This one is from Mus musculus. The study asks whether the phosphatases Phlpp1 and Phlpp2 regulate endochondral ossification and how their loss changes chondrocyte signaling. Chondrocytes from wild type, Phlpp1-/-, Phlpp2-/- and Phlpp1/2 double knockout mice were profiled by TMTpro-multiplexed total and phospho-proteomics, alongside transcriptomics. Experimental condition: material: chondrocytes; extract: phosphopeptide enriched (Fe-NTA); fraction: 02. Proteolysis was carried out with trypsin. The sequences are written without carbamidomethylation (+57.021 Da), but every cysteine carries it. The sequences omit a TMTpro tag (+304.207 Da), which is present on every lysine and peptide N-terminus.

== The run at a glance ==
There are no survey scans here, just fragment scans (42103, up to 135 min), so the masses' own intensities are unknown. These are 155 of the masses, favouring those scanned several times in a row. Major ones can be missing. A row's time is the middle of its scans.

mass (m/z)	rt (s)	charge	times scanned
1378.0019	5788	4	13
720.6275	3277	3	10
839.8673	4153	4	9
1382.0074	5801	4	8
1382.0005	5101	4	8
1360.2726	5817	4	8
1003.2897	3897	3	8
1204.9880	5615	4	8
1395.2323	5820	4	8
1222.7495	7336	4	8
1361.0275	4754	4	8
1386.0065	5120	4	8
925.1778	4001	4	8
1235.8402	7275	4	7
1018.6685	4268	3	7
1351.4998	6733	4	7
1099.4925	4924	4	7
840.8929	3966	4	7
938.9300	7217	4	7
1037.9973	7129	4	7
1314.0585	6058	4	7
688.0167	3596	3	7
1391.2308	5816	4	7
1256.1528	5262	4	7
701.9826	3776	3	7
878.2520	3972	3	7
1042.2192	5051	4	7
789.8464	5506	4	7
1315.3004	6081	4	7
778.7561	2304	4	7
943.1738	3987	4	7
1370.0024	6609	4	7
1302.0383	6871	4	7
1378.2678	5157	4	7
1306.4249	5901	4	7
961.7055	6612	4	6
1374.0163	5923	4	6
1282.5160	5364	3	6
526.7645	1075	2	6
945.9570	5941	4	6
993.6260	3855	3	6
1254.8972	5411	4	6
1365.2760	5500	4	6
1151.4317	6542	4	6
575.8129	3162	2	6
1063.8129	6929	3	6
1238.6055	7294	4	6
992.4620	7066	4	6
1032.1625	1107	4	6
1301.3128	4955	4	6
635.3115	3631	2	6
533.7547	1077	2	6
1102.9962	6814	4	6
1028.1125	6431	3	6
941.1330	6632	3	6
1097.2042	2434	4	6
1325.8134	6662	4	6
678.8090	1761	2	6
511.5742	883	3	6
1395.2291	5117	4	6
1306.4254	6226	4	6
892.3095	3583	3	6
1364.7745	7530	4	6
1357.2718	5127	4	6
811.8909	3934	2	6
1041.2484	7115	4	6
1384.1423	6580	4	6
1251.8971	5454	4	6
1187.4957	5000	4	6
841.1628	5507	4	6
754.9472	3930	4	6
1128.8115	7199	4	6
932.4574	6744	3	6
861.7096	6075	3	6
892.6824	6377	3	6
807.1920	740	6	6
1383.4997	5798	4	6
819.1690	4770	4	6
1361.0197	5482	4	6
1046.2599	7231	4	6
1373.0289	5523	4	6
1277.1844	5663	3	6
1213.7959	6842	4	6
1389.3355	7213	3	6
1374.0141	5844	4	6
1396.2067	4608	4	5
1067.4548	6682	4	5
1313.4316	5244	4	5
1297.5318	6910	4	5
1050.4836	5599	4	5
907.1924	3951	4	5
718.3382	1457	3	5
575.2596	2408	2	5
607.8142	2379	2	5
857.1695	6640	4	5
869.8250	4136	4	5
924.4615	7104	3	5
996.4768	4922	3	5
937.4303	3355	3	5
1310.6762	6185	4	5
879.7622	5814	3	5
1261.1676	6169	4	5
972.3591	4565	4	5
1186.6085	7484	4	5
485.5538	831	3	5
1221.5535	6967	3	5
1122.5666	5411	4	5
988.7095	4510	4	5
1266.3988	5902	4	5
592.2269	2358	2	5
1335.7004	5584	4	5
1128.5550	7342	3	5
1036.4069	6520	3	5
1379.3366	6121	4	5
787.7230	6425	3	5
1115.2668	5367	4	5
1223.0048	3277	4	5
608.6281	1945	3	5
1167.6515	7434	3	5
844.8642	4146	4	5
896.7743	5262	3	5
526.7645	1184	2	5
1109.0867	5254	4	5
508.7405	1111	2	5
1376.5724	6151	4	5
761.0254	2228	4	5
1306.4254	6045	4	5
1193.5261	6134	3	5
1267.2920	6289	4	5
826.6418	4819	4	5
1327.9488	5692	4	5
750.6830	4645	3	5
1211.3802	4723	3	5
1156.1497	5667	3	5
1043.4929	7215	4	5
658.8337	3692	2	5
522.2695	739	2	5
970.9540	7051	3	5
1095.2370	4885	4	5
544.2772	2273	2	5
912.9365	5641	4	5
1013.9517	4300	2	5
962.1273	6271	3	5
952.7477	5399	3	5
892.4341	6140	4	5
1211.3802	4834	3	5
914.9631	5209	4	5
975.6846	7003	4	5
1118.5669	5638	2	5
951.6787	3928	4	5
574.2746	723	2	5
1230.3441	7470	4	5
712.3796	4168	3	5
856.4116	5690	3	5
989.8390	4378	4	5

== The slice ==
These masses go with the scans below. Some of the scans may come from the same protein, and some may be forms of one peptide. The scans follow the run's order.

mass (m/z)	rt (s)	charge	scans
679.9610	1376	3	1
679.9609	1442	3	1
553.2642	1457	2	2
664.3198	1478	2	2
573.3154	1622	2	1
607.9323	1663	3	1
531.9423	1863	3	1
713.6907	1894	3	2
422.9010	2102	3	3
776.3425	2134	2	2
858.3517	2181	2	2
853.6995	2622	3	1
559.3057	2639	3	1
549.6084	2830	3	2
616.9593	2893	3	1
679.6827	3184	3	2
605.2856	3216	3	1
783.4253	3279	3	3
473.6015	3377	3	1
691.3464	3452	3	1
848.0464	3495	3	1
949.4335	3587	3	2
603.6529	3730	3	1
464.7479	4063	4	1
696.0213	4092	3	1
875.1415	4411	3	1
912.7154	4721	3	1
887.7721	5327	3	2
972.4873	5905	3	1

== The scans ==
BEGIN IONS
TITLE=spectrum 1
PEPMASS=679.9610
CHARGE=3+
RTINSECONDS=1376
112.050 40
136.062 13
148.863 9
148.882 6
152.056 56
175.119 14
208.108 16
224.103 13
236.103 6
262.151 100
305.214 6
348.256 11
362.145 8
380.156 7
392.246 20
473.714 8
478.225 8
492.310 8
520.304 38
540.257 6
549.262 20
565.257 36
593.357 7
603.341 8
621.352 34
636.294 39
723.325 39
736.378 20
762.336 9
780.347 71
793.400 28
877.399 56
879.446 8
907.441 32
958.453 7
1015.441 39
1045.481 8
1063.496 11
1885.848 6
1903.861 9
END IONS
Best hit: SQTN[Deamidated]GNS[Phospho]SPGSASTDSR [0.90]
Marked peaks: 175.119 -> y1, 262.151 -> y2, 478.225 -> y4, 565.257 -> y5, 636.294 -> y6, 723.325 -> y7, 780.347 -> y8, 877.399 -> y9, 392.246 -> b1, 520.304 -> b2, 621.352 -> b3, 736.378 -> b4, 793.400 -> b5, 907.441 -> b6, 762.336 -> y8-H2O, 473.714 -> y10-H2O(2+), 603.341 -> b3-H2O, 1063.496 -> b8-H3PO4, 492.310 -> a2, 593.357 -> a3, 879.446 -> a6, 305.214 -> whole tag

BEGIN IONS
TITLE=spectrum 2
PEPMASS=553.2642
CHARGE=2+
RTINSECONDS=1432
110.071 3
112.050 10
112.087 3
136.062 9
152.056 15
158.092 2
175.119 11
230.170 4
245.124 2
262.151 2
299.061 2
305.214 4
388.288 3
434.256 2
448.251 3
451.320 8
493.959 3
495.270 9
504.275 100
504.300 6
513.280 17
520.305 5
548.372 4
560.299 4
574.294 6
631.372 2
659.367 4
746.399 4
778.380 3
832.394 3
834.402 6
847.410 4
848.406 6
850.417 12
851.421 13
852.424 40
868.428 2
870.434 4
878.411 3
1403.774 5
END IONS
Best hit: EGS[Phospho]VSSR [0.98]
Marked peaks: 175.119 -> y1, 262.151 -> y2, 448.251 -> y4, 434.256 -> b1, 158.092 -> y1-NH3, 245.124 -> y2-NH3, 574.294 -> y6-H3PO4, 560.299 -> b3-H3PO4, 659.367 -> b4-H3PO4, 746.399 -> b5-H3PO4, 504.275 -> precursor-H3PO4(2+), 112.087 -> immonium R-NH3, 305.214 -> whole tag

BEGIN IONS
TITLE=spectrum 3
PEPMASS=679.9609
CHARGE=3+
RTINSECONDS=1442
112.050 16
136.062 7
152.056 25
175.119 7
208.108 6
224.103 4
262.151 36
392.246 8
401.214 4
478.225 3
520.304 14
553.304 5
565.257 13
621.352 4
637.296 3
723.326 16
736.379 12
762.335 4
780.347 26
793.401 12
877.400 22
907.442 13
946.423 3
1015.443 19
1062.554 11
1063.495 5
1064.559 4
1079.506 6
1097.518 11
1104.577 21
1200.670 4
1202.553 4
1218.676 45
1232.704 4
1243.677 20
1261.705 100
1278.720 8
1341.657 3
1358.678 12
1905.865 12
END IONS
The same precursor as scan 1. Shared peaks include scan 1's b6, y1, y2, y4, y5, y7, y8 and y9.
Best hit: SQTN[Deamidated]GNS[Phospho]SPGSASTDSR [0.90]
Marked peaks: 175.119 -> y1, 262.151 -> y2, 478.225 -> y4, 565.257 -> y5, 723.326 -> y7, 780.347 -> y8, 877.400 -> y9, 392.246 -> b1, 520.304 -> b2, 621.352 -> b3, 736.379 -> b4, 793.401 -> b5, 907.442 -> b6, 762.335 -> y8-H2O, 946.423 -> y10-H2O, 1063.495 -> b8-H3PO4

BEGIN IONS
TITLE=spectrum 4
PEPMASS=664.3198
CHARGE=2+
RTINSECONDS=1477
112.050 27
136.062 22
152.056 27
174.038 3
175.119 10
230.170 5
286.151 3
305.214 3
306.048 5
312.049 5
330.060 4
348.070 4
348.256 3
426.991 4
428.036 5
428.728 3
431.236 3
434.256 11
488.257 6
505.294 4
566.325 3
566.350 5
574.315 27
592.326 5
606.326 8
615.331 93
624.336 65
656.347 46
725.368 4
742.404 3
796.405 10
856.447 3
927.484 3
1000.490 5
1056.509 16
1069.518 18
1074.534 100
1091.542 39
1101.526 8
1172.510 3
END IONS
Best hit: EAS[Phospho]PAGGAQR [0.99]
Marked peaks: 175.119 -> y1, 431.236 -> y4, 488.257 -> y5, 656.347 -> y7, 434.256 -> b1, 505.294 -> b2, 286.151 -> y2-NH3, 725.368 -> y8-H3PO4, 796.405 -> y9-H3PO4, 574.315 -> b3-H3PO4, 742.404 -> b5-H3PO4, 856.447 -> b7-H3PO4, 927.484 -> b8-H3PO4, 615.331 -> precursor-H3PO4(2+), 305.214 -> whole tag

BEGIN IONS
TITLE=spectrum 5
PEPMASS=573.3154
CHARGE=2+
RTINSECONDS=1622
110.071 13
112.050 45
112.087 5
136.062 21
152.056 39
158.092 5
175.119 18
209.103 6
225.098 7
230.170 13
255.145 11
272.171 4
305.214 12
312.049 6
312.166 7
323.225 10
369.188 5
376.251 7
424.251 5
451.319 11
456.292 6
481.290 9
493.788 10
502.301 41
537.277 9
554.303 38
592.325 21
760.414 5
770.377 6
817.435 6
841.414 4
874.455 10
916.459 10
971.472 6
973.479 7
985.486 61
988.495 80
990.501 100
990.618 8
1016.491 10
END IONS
Best hit: ASEPAGGPR [0.99]
Marked peaks: 175.119 -> y1, 272.171 -> y2, 554.303 -> y6, 770.377 -> y8, 376.251 -> b1, 592.325 -> b3, 760.414 -> b5, 817.435 -> b6, 874.455 -> b7, 158.092 -> y1-NH3, 255.145 -> y2-NH3, 312.166 -> y3-NH3, 369.188 -> y4-NH3, 537.277 -> y6-NH3, 112.087 -> immonium R-NH3, 305.214 -> whole tag

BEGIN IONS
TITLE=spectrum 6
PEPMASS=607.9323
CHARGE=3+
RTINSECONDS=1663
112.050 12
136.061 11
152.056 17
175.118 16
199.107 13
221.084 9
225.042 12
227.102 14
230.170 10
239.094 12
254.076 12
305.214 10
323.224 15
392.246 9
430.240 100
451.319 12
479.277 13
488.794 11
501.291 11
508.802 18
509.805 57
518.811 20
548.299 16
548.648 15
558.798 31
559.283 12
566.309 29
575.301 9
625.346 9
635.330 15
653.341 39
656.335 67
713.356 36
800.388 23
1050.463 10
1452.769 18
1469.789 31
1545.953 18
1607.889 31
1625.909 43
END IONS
Best hit: SSSSSS[Phospho]DSGPEPTGR [0.75]; alternatively SSSSS[Phospho]SDSGPEPTGR [0.20]
Marked peaks, taking the likeliest candidate: 175.118 -> y1, 430.240 -> y4, 559.283 -> y5, 656.335 -> y6, 713.356 -> y7, 800.388 -> y8, 392.246 -> b1, 479.277 -> b2, 566.309 -> b3, 653.341 -> b4, 548.299 -> b3-H2O, 635.330 -> b4-H2O, 625.346 -> a4, 199.107 -> PT internal, 227.102 -> PE internal, 305.214 -> whole tag

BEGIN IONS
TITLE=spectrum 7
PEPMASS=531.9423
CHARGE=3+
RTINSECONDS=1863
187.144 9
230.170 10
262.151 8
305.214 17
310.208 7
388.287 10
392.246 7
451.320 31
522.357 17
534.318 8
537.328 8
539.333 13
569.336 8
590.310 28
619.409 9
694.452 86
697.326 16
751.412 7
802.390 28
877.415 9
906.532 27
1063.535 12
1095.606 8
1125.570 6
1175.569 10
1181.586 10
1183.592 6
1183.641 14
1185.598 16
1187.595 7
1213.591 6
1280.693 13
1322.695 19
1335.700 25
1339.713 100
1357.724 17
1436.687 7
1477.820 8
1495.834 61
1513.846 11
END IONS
Best hit: SES[Phospho]PDSRK [0.98]
Marked peaks: 451.320 -> y1, 694.452 -> y3, 906.532 -> y5, 392.246 -> b1, 590.310 -> b3-H3PO4, 802.390 -> b5-H3PO4, 305.214 -> whole tag

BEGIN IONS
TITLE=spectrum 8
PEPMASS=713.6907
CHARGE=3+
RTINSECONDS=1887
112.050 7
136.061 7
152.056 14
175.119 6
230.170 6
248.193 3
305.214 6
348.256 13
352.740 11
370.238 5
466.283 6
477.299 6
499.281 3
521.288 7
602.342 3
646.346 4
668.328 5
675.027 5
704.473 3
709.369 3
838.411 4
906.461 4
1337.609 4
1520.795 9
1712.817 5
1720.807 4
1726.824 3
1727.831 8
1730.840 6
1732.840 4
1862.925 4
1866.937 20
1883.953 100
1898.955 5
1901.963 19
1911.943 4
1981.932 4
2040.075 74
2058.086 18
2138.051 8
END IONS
Best hit: TDSTESSGAQS[Phospho]PKR [0.70]; alternatively TDSTES[Phospho]SGAQSPKR [0.10]; alternatively TDSTESS[Phospho]GAQSPKR [0.10]
Marked peaks, taking the likeliest candidate: 175.119 -> y1, 704.473 -> y3, 352.740 -> y3(2+), 521.288 -> b2, 709.369 -> b4, 838.411 -> b5, 602.342 -> y9-H3PO4(2+), 1520.795 -> y12-H3PO4, 1337.609 -> b11-H3PO4, 305.214 -> whole tag

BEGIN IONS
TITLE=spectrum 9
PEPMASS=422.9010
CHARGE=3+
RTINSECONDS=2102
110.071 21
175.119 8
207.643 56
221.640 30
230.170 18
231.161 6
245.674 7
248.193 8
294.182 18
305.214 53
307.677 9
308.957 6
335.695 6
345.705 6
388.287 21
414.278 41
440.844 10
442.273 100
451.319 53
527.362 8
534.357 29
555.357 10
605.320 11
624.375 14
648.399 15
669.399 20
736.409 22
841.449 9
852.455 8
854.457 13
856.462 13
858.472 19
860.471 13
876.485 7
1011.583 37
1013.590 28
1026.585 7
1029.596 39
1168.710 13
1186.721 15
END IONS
Best hit: HLDGHEVR [0.90]
Marked peaks: 175.119 -> y1, 442.273 -> b1, 221.640 -> b1(2+), 555.357 -> b2, 335.695 -> b3(2+), 414.278 -> a1, 527.362 -> a2, 110.071 -> immonium H, 305.214 -> whole tag

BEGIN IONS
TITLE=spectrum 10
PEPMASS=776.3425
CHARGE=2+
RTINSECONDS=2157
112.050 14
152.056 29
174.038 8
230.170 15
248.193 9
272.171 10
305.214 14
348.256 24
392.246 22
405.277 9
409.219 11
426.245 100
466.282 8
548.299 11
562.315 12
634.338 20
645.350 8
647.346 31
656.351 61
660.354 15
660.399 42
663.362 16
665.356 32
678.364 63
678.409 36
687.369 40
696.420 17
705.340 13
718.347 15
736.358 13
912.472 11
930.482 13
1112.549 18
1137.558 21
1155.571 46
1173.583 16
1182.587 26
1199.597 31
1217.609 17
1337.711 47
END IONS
Best hit: STST[Phospho]PTS[Phospho]PGPR [0.30]; alternatively STS[Phospho]TPTS[Phospho]PGPR [0.25]; alternatively ST[Phospho]STPTS[Phospho]PGPR [0.20]; alternatively other [0.25]
Marked peaks, taking the likeliest candidate: 272.171 -> y2, 426.245 -> y4, 392.246 -> b1, 409.219 -> y4-NH3, 562.315 -> b3-H2O, 663.362 -> b4-H3PO4, 305.214 -> whole tag

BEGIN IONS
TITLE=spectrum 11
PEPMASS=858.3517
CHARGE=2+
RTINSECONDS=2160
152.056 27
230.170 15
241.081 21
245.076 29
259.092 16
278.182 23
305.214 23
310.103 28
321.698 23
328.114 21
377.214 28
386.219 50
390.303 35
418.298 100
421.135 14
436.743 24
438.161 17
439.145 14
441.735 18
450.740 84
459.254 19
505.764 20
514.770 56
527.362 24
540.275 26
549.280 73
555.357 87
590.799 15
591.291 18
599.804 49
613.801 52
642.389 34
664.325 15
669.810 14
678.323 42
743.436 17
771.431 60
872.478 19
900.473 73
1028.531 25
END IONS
Best hit: IHSEEQS[Phospho]EEED [0.99]
Marked peaks: 418.298 -> b1, 555.357 -> b2, 642.389 -> b3, 771.431 -> b4, 900.473 -> b5, 450.740 -> b5(2+), 1028.531 -> b6, 514.770 -> b6(2+), 245.076 -> y2-H2O, 441.735 -> b5-H2O(2+), 505.764 -> b6-H2O(2+), 549.280 -> b7-H3PO4(2+), 613.801 -> b8-H3PO4(2+), 678.323 -> b9-H3PO4(2+), 390.303 -> a1, 527.362 -> a2, 743.436 -> a4, 872.478 -> a5, 241.081 -> EE-H2O internal, 259.092 -> EE internal, 305.214 -> whole tag

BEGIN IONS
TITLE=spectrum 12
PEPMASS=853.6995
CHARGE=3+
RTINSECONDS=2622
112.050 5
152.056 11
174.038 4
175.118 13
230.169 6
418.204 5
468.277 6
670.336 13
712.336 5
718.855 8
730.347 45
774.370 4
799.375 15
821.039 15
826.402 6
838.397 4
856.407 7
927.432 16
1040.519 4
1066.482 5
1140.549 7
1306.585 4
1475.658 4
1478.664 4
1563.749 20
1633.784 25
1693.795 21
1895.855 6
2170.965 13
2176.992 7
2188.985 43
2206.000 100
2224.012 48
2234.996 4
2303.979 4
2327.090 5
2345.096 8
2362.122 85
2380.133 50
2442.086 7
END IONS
Best hit: YSDEQLNS[Phospho]GRQS[Phospho]PSQNER [0.95]
Marked peaks: 175.118 -> y1, 418.204 -> y3, 730.347 -> y6, 468.277 -> b1, 670.336 -> b3, 799.375 -> b4, 927.432 -> b5, 1040.519 -> b6, 712.336 -> y6-H2O, 1140.549 -> y10-H3PO4, 718.855 -> b10-H3PO4(2+), 821.039 -> precursor-H3PO4(3+)

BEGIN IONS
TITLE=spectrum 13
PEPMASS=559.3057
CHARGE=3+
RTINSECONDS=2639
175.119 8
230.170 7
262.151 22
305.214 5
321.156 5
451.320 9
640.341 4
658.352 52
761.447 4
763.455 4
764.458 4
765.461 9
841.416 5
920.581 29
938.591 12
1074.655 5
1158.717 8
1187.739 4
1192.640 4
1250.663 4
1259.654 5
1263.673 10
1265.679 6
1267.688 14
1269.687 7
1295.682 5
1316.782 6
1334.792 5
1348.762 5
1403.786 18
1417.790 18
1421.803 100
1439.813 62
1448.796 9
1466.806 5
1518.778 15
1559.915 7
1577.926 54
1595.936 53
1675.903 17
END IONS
Best hit: KGGS[Phospho]PGLESR [0.99]
Marked peaks: 175.119 -> y1, 262.151 -> y2, 658.352 -> y6, 640.341 -> y6-H2O, 841.416 -> y9-H3PO4, 920.581 -> b4-H3PO4, 1074.655 -> b6-H3PO4, 1187.739 -> b7-H3PO4, 1267.688 -> b7-H2O, 1316.782 -> b8-H3PO4, 1403.786 -> b9-H3PO4, 1675.903 -> precursor, 305.214 -> whole tag

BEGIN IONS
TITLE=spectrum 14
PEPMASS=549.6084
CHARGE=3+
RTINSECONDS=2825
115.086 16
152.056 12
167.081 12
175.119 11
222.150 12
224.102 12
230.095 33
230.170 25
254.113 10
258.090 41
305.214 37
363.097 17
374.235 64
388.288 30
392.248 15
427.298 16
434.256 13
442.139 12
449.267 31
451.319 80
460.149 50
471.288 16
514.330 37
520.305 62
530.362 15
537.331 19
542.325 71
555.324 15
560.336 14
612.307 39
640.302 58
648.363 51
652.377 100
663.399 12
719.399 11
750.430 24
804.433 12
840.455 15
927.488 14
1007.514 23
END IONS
Best hit: S[Phospho]PAPCSDPK [0.99]
Marked peaks: 451.319 -> y1, 663.399 -> y3, 750.430 -> y4, 1007.514 -> y6, 640.302 -> b3, 530.362 -> y2-H2O, 471.288 -> b2-H3PO4, 542.325 -> b3-H3PO4, 612.307 -> a3, 363.097 -> CSD internal, 460.149 -> PCSD internal, 305.214 -> whole tag

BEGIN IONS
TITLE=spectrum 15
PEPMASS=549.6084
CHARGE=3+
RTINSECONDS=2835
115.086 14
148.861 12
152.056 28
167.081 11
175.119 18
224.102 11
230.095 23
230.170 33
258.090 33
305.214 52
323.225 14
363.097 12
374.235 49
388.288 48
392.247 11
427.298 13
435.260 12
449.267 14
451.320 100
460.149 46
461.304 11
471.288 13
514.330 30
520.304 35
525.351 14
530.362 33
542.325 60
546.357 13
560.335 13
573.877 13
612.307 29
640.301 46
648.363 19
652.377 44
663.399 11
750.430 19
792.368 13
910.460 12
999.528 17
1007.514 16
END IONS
The same precursor as scan 14 and at about the same time. The peaks in common include that scan's b3, y1, y3, y4 and y6.
Best hit: S[Phospho]PAPCSDPK [0.99]
Marked peaks: 451.320 -> y1, 663.399 -> y3, 750.430 -> y4, 910.460 -> y5, 1007.514 -> y6, 640.301 -> b3, 530.362 -> y2-H2O, 471.288 -> b2-H3PO4, 542.325 -> b3-H3PO4, 612.307 -> a3, 363.097 -> CSD internal, 460.149 -> PCSD internal, 305.214 -> whole tag

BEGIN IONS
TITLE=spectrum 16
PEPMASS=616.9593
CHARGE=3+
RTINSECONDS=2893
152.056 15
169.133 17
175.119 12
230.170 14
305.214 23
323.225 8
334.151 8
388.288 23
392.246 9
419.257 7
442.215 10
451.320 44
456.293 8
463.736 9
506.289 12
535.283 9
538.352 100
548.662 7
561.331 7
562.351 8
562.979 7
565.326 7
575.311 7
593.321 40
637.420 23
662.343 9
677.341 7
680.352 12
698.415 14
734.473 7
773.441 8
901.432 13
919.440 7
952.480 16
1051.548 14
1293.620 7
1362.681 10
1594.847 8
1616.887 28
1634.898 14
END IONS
Best hit: NSSSST[Phospho]S[Phospho]PVSK [0.50]; alternatively NSSSS[Phospho]TS[Phospho]PVSK [0.40]; alternatively NSSSS[Phospho]T[Phospho]SPVSK [0.05]
Marked peaks, taking the likeliest candidate: 451.320 -> y1, 538.352 -> y2, 637.420 -> y3, 734.473 -> y4, 419.257 -> b1, 506.289 -> b2, 593.321 -> b3, 680.352 -> b4, 575.311 -> b3-H2O, 662.343 -> b4-H2O, 565.326 -> a3, 305.214 -> whole tag

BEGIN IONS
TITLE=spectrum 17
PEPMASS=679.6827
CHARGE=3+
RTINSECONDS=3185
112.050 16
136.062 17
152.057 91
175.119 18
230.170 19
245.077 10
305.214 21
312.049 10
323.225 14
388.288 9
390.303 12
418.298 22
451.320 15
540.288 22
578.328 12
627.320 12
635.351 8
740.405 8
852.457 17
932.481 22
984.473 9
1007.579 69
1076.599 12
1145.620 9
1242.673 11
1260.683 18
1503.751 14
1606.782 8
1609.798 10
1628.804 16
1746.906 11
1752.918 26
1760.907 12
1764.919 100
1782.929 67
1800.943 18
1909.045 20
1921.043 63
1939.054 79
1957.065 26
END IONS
Best hit: ICTPSS[Phospho]PSESKR [0.95]
Marked peaks: 175.119 -> y1, 1007.579 -> y6, 418.298 -> b1, 578.328 -> b2, 1076.599 -> y7-H3PO4, 1260.683 -> y9-H3PO4, 932.481 -> b6-H3PO4, 1764.919 -> b11-H3PO4, 390.303 -> a1, 305.214 -> whole tag

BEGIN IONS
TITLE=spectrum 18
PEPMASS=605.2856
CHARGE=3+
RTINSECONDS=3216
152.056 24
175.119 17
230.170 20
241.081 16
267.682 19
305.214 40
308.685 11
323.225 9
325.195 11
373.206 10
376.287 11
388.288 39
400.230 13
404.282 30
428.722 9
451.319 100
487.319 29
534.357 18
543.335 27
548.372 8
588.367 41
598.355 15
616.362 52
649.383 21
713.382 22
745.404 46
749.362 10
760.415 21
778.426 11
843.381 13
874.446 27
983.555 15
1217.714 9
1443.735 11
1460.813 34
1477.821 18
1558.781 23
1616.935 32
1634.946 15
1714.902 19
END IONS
Best hit: VT[Phospho]EEEEDM[Oxidation]K [0.99]
Marked peaks: 451.319 -> y1, 598.355 -> y2, 713.382 -> y3, 404.282 -> b1, 843.381 -> b4, 534.357 -> y2-CH4SO, 649.383 -> y3-CH4SO, 778.426 -> y4-CH4SO, 487.319 -> b2-H3PO4, 616.362 -> b3-H3PO4, 745.404 -> b4-H3PO4, 874.446 -> b5-H3PO4, 376.287 -> a1, 305.214 -> whole tag

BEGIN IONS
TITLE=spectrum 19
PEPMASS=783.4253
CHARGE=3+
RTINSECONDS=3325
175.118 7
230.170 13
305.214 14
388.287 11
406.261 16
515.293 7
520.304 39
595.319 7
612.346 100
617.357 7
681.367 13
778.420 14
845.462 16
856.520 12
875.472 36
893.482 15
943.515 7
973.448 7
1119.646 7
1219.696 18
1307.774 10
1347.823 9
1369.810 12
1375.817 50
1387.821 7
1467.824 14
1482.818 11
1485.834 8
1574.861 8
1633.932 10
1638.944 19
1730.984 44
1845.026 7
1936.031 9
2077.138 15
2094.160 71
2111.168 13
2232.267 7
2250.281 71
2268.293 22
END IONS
Best hit: TNPPTQKPPS[Phospho]PPVSGR [0.99]
Marked peaks: 175.118 -> y1, 515.293 -> y5, 612.346 -> y6, 973.448 -> y9, 406.261 -> b1, 520.304 -> b2, 617.357 -> b3, 943.515 -> b6, 1375.817 -> b7, 595.319 -> y6-NH3, 681.367 -> y7-H3PO4, 778.420 -> y8-H3PO4, 875.472 -> y9-H3PO4, 1307.774 -> y10-H3PO4, 1633.932 -> y13-H3PO4, 1730.984 -> y14-H3PO4, 1845.026 -> y15-H3PO4, 1638.944 -> b10-H3PO4, 1347.823 -> a7, 856.520 -> PPTQK internal, 305.214 -> whole tag

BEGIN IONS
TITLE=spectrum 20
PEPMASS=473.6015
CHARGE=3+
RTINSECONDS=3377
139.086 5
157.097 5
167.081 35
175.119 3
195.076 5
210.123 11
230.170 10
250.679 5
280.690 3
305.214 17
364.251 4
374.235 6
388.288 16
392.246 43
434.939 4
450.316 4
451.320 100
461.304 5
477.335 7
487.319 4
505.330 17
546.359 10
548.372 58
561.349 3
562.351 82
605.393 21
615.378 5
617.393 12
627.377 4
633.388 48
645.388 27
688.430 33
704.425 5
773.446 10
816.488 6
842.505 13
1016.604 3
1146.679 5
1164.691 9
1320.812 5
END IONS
Best hit: SIGAAS[Phospho]PK [0.99]
Marked peaks: 451.320 -> y1, 548.372 -> y2, 392.246 -> b1, 505.330 -> b2, 562.351 -> b3, 633.388 -> b4, 704.425 -> b5, 617.393 -> y3-H3PO4, 688.430 -> y4-H3PO4, 816.488 -> y6-H3PO4, 487.319 -> b2-H2O, 615.378 -> b4-H2O, 773.446 -> b6-H3PO4, 364.251 -> a1, 477.335 -> a2, 605.393 -> a4, 305.214 -> whole tag

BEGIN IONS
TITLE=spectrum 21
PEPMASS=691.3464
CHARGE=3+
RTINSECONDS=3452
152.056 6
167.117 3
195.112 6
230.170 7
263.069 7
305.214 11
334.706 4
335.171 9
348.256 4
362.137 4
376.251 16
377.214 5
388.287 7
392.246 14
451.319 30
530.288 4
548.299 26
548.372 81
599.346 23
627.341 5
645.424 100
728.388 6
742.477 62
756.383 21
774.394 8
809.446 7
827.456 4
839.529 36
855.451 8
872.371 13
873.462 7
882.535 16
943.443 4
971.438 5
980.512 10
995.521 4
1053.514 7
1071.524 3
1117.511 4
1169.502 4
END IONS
Best hit: SSS[Phospho]PEVM[Oxidation]DPPPPK [0.85]; alternatively SS[Phospho]SPEVM[Oxidation]DPPPPK [0.15]
Marked peaks, taking the likeliest candidate: 451.319 -> y1, 548.372 -> y2, 645.424 -> y3, 742.477 -> y4, 839.529 -> y5, 392.246 -> b1, 872.371 -> b5, 971.438 -> b6, 548.299 -> b3-H3PO4, 774.394 -> b5-H3PO4, 873.462 -> b6-H3PO4, 1169.502 -> b8-CH4SO, 943.443 -> a6, 167.117 -> PP-CO internal, 195.112 -> PP internal, 263.069 -> M[Oxidation]D internal, 362.137 -> VM[Oxidation]D internal, 305.214 -> whole tag

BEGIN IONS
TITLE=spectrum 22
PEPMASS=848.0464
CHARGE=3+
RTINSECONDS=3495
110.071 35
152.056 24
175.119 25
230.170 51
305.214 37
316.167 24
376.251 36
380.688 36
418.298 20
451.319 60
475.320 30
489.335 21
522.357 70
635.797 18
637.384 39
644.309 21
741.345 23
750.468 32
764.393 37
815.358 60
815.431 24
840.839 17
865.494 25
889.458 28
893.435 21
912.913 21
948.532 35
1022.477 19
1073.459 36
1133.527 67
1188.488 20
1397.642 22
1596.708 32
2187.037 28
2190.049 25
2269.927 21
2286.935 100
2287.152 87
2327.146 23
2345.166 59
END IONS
Best hit: AVES[Phospho]TDEDHQT[Phospho]DLDAK [0.75]; alternatively AVEST[Phospho]DEDHQT[Phospho]DLDAK [0.25]
Marked peaks, taking the likeliest candidate: 451.319 -> y1, 522.357 -> y2, 637.384 -> y3, 750.468 -> y4, 865.494 -> y5, 376.251 -> b1, 475.320 -> b2, 948.532 -> y6-H3PO4, 889.458 -> b6-H3PO4, 1133.527 -> b8-H3PO4, 635.797 -> b9-H3PO4(2+), 110.071 -> immonium H, 305.214 -> whole tag

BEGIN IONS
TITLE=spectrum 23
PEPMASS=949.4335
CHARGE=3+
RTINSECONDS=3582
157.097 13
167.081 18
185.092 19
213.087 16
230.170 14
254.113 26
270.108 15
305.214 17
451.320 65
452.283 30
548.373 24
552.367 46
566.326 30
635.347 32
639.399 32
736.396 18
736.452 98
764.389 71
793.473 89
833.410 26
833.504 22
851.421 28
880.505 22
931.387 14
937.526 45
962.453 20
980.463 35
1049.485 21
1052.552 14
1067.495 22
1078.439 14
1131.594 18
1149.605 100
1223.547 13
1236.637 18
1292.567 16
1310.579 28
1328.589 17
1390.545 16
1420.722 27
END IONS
Best hit: FNS[Phospho]ESESSSSPSSPDGSGPSTK [0.98]
Marked peaks: 451.320 -> y1, 552.367 -> y2, 639.399 -> y3, 736.452 -> y4, 793.473 -> y5, 880.505 -> y6, 937.526 -> y7, 1052.552 -> y8, 1149.605 -> y9, 1236.637 -> y10, 1420.722 -> y12, 452.283 -> b1, 566.326 -> b2, 1078.439 -> b6, 1131.594 -> y9-H2O, 635.347 -> b3-H3PO4, 764.389 -> b4-H3PO4, 851.421 -> b5-H3PO4, 931.387 -> b5-H2O, 980.463 -> b6-H3PO4, 1067.495 -> b7-H3PO4, 1328.589 -> b10-H3PO4, 157.097 -> SP-CO internal, 167.081 -> SP-H2O internal, 185.092 -> SP internal, 213.087 -> PD internal, 270.108 -> PDG internal, 305.214 -> whole tag

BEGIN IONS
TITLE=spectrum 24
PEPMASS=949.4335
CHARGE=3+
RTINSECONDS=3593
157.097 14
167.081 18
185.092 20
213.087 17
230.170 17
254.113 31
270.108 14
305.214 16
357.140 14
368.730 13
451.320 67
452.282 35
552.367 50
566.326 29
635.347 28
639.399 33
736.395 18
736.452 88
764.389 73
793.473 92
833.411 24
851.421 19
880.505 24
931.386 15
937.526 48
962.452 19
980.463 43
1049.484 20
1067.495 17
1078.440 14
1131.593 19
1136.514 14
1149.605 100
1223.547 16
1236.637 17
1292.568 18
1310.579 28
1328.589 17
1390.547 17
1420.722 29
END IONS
The same precursor as scan 23 and at about the same time. The peaks in common include scan 23's y3, y4, y5, y6, y7, y9, y10 and y12.
Best hit: FNS[Phospho]ESESSSSPSSPDGSGPSTK [0.98]
Marked peaks: 451.320 -> y1, 552.367 -> y2, 639.399 -> y3, 736.452 -> y4, 368.730 -> y4(2+), 793.473 -> y5, 880.505 -> y6, 937.526 -> y7, 1149.605 -> y9, 1236.637 -> y10, 1420.722 -> y12, 452.282 -> b1, 566.326 -> b2, 1078.440 -> b6, 1131.593 -> y9-H2O, 635.347 -> b3-H3PO4, 764.389 -> b4-H3PO4, 851.421 -> b5-H3PO4, 931.386 -> b5-H2O, 980.463 -> b6-H3PO4, 1067.495 -> b7-H3PO4, 1328.589 -> b10-H3PO4, 157.097 -> SP-CO internal, 167.081 -> SP-H2O internal, 185.092 -> SP internal, 213.087 -> PD internal, 270.108 -> PDG internal, 357.140 -> SPDG internal, 305.214 -> whole tag

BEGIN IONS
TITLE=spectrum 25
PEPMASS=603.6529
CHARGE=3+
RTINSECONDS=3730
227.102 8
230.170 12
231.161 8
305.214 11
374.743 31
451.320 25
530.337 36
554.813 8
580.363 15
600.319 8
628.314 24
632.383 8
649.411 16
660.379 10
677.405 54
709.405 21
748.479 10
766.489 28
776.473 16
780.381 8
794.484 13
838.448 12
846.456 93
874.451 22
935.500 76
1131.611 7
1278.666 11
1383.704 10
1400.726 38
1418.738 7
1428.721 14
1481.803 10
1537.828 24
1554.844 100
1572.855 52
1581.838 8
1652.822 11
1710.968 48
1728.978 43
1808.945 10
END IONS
Best hit: RS[Phospho]FVPEEEK [0.99]
Marked peaks: 451.320 -> y1, 580.363 -> y2, 709.405 -> y3, 838.448 -> y4, 935.500 -> y5, 231.161 -> b1(2+), 628.314 -> b2, 874.451 -> b4, 530.337 -> b2-H3PO4, 677.405 -> b3-H3PO4, 776.473 -> b4-H3PO4, 1131.611 -> b7-H3PO4, 600.319 -> a2, 846.456 -> a4, 1808.945 -> precursor, 305.214 -> whole tag

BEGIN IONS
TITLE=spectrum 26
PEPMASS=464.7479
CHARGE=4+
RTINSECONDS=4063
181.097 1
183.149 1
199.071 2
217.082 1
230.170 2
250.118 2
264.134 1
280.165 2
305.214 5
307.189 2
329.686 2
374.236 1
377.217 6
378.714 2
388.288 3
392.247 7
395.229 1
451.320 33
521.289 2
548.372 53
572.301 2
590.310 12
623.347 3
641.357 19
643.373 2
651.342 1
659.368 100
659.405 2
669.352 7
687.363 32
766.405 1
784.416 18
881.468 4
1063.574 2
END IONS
Best hit: SES[Phospho]PPPLSEPK [0.98]
Marked peaks: 451.320 -> y1, 548.372 -> y2, 392.247 -> b1, 521.289 -> b2, 659.405 -> y3-H2O, 590.310 -> b3-H3PO4, 687.363 -> b4-H3PO4, 784.416 -> b5-H3PO4, 881.468 -> b6-H3PO4, 199.071 -> SE-H2O internal, 217.082 -> SE internal, 395.229 -> PPLS internal, 305.214 -> whole tag

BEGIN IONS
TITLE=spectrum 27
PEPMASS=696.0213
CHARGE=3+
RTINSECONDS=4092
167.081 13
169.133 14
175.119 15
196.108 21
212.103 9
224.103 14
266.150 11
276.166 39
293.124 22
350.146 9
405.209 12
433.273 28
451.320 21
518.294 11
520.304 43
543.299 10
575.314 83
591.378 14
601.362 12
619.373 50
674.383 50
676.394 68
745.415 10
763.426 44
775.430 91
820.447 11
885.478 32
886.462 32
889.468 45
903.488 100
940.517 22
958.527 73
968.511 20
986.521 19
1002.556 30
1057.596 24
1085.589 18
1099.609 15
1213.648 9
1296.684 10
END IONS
Best hit: QSVGSGS[Phospho]PVQTVGLETR [0.99]
Marked peaks: 175.119 -> y1, 276.166 -> y2, 405.209 -> y3, 518.294 -> y4, 575.314 -> y5, 674.383 -> y6, 775.430 -> y7, 903.488 -> y8, 1002.556 -> y9, 1099.609 -> y10, 433.273 -> b1, 520.304 -> b2, 619.373 -> b3, 676.394 -> b4, 763.426 -> b5, 820.447 -> b6, 885.478 -> y8-H2O, 886.462 -> y8-NH3, 601.362 -> b3-H2O, 745.415 -> b5-H2O, 889.468 -> b7-H3PO4, 986.521 -> b8-H3PO4, 1085.589 -> b9-H3PO4, 1213.648 -> b10-H3PO4, 591.378 -> a3

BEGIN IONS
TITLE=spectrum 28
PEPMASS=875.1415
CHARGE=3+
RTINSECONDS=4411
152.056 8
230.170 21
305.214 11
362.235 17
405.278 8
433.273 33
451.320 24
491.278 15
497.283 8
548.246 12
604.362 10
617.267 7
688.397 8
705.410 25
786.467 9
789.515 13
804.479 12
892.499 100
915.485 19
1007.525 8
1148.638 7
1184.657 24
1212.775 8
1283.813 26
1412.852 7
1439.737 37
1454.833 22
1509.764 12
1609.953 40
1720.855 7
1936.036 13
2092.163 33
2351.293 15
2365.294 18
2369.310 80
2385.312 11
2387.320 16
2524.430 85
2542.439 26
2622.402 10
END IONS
Best hit: GAPSASAS[Phospho]PTEAGPLRPQIK [0.45]; alternatively GAPSAS[Phospho]ASPTEAGPLRPQIK [0.40]; alternatively other [0.15]
Marked peaks, taking the likeliest candidate: 451.320 -> y1, 789.515 -> y4, 1212.775 -> y8, 1283.813 -> y9, 1412.852 -> y10, 1936.036 -> y15, 362.235 -> b1, 433.273 -> b2, 688.397 -> b5, 915.485 -> b8-H3PO4, 405.278 -> a2, 305.214 -> whole tag

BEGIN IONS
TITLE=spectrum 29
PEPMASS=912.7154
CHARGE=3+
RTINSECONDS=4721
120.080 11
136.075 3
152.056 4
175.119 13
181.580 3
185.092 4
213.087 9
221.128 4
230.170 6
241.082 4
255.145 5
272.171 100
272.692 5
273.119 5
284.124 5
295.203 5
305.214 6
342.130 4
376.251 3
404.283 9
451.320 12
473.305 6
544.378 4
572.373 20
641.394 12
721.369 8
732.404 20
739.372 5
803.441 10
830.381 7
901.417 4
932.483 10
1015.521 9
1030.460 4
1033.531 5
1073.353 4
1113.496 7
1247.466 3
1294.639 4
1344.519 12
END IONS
Best hit: VS[Phospho]VCAETFNPDEEEEDNDPR [0.99]
Marked peaks: 175.119 -> y1, 272.171 -> y2, 1247.466 -> y10, 1344.519 -> y11, 404.283 -> b1, 830.381 -> b4, 901.417 -> b5, 1030.460 -> b6, 255.145 -> y2-NH3, 473.305 -> b2-H3PO4, 572.373 -> b3-H3PO4, 732.404 -> b4-H3PO4, 803.441 -> b5-H3PO4, 932.483 -> b6-H3PO4, 1033.531 -> b7-H3PO4, 1113.496 -> b7-H2O, 1294.639 -> b9-H3PO4, 185.092 -> PD-CO internal, 213.087 -> PD internal, 342.130 -> PDE internal, 120.080 -> immonium F, 305.214 -> whole tag

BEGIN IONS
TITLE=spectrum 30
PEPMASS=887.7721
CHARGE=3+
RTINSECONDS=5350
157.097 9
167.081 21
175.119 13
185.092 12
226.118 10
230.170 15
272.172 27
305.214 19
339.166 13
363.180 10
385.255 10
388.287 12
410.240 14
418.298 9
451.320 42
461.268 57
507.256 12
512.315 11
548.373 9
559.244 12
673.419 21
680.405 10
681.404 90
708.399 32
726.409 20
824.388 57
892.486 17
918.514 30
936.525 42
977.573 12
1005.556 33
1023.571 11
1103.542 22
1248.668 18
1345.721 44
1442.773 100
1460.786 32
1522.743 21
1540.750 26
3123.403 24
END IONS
Best hit: SS[Phospho]PPAPSLPPGSVS[Phospho]PGTPQALPR [0.70]; alternatively S[Phospho]SPPAPSLPPGSVS[Phospho]PGTPQALPR [0.20]
Marked peaks, taking the likeliest candidate: 175.119 -> y1, 272.172 -> y2, 385.255 -> y3, 681.404 -> y6, 936.525 -> y9, 1540.750 -> y15, 559.244 -> b2, 824.388 -> b5, 918.514 -> y9-H2O, 1248.668 -> y13-H3PO4, 1345.721 -> y14-H3PO4, 1442.773 -> y15-H3PO4, 1522.743 -> y15-H2O, 461.268 -> b2-H3PO4, 726.409 -> b5-H3PO4, 1023.571 -> b8-H3PO4, 157.097 -> PS-CO internal, 167.081 -> PS-H2O internal, 185.092 -> PS internal, 226.118 -> PQ internal, 339.166 -> PPGS internal, 410.240 -> PQAL internal, 305.214 -> whole tag

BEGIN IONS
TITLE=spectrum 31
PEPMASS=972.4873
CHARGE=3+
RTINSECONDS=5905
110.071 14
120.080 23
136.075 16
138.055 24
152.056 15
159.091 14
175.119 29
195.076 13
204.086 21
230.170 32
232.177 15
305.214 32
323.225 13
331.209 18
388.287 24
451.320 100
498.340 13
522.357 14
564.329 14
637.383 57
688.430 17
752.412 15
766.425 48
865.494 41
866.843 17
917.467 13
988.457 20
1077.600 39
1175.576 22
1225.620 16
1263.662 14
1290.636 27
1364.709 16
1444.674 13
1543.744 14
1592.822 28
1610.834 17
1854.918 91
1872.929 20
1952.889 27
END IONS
Best hit: STATSLS[Phospho]DLTIESPPNELATGDGVR [0.40]; alternatively STATSLSDLTIES[Phospho]PPNELATGDGVR [0.30]; alternatively STATSLSDLT[Phospho]IESPPNELATGDGVR [0.05]; alternatively other [0.25]
Marked peaks, taking the likeliest candidate: 175.119 -> y1, 331.209 -> y3, 917.467 -> y9, 1225.620 -> y12, 564.329 -> b3, 752.412 -> b5, 865.494 -> b6, 1263.662 -> b10-H3PO4, 1592.822 -> b13-H3PO4, 305.214 -> whole tag

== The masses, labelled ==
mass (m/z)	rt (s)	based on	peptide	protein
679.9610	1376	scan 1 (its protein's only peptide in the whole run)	SQTN[Deamidated]GNS[Phospho]SPGSASTDSR	Jmjd1c (rests on one peptide)
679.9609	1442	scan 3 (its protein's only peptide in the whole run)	SQTN[Deamidated]GNS[Phospho]SPGSASTDSR	Jmjd1c (rests on one peptide)
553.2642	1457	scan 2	EGS[Phospho]VSSR	Apc
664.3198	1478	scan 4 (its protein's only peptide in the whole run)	EAS[Phospho]PAGGAQR	Mfsd6 (or a close relative) (rests on one peptide)
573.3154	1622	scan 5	ASEPAGGPR	Atxn2l
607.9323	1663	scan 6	SSSSSS[Phospho]DSGPEPTGR (site uncertain)	Hirip3
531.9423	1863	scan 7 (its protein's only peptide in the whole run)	SES[Phospho]PDSRK	Klf12 (rests on one peptide)
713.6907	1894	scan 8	TDSTESSGAQS[Phospho]PKR (site uncertain)	a variant or close relative of Apc
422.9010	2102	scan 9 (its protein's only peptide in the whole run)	HLDGHEVR	Tbc1d22a (rests on one peptide)
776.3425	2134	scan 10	STST[Phospho]PTS[Phospho]PGPR (only a guess)	Atxn2l, if the peptide is right
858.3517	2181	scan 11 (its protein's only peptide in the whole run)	IHSEEQS[Phospho]EEED	Zfp37 (rests on one peptide)
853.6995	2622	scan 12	YSDEQLNS[Phospho]GRQS[Phospho]PSQNER	Apc
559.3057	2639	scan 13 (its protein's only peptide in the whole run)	KGGS[Phospho]PGLESR	Phc3 (rests on one peptide)
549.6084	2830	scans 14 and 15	S[Phospho]PAPCSDPK	Hirip3
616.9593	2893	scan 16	NSSSST[Phospho]S[Phospho]PVSK (site uncertain)	Apc
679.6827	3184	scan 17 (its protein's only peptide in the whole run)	ICTPSS[Phospho]PSESKR	Casp12 (rests on one peptide)
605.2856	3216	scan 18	VT[Phospho]EEEEDM[Oxidation]K	Hirip3
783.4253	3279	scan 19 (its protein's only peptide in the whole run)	TNPPTQKPPS[Phospho]PPVSGR	Abi1 (rests on one peptide)
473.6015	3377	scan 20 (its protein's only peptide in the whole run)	SIGAAS[Phospho]PK	Nsd1 (rests on one peptide)
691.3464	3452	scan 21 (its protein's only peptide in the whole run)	SSS[Phospho]PEVM[Oxidation]DPPPPK (site uncertain)	Znf580 (rests on one peptide)
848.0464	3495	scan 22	AVES[Phospho]TDEDHQT[Phospho]DLDAK (site uncertain)	Hirip3
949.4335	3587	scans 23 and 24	FNS[Phospho]ESESSSSPSSPDGSGPSTK	Hirip3
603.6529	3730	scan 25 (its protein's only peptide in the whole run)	RS[Phospho]FVPEEEK	Phf14 (rests on one peptide)
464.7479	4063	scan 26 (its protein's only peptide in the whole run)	SES[Phospho]PPPLSEPK	Brd3 (rests on one peptide)
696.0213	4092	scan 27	QSVGSGS[Phospho]PVQTVGLETR	Apc
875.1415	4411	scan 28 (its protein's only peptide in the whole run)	GAPSASAS[Phospho]PTEAGPLRPQIK (site uncertain)	Sox8 (rests on one peptide)
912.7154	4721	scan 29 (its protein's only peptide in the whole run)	VS[Phospho]VCAETFNPDEEEEDNDPR	Prkar2a (rests on one peptide)
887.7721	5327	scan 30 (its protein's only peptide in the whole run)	SS[Phospho]PPAPSLPPGSVS[Phospho]PGTPQALPR (site uncertain)	Sh3bp1 (rests on one peptide)
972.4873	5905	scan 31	STATSLS[Phospho]DLTIESPPNELATGDGVR (only a guess)	Apc, if the peptide is right

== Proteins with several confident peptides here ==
- Scans 2, 8, 12, 16 and 27: 5 peptides of Adenomatous polyposis coli protein (Apc, Q61315) or of its close relatives. Scan 31 may belong here too.
- Scans 6, 14, 15, 18, 22, 23 and 24: 5 peptides of HIRA-interacting protein 3 (Hirip3, Q8BLH7). These scans cover residues 80-88, 94-115, 131-146, 166-174 and 444-458 of its 601 residues.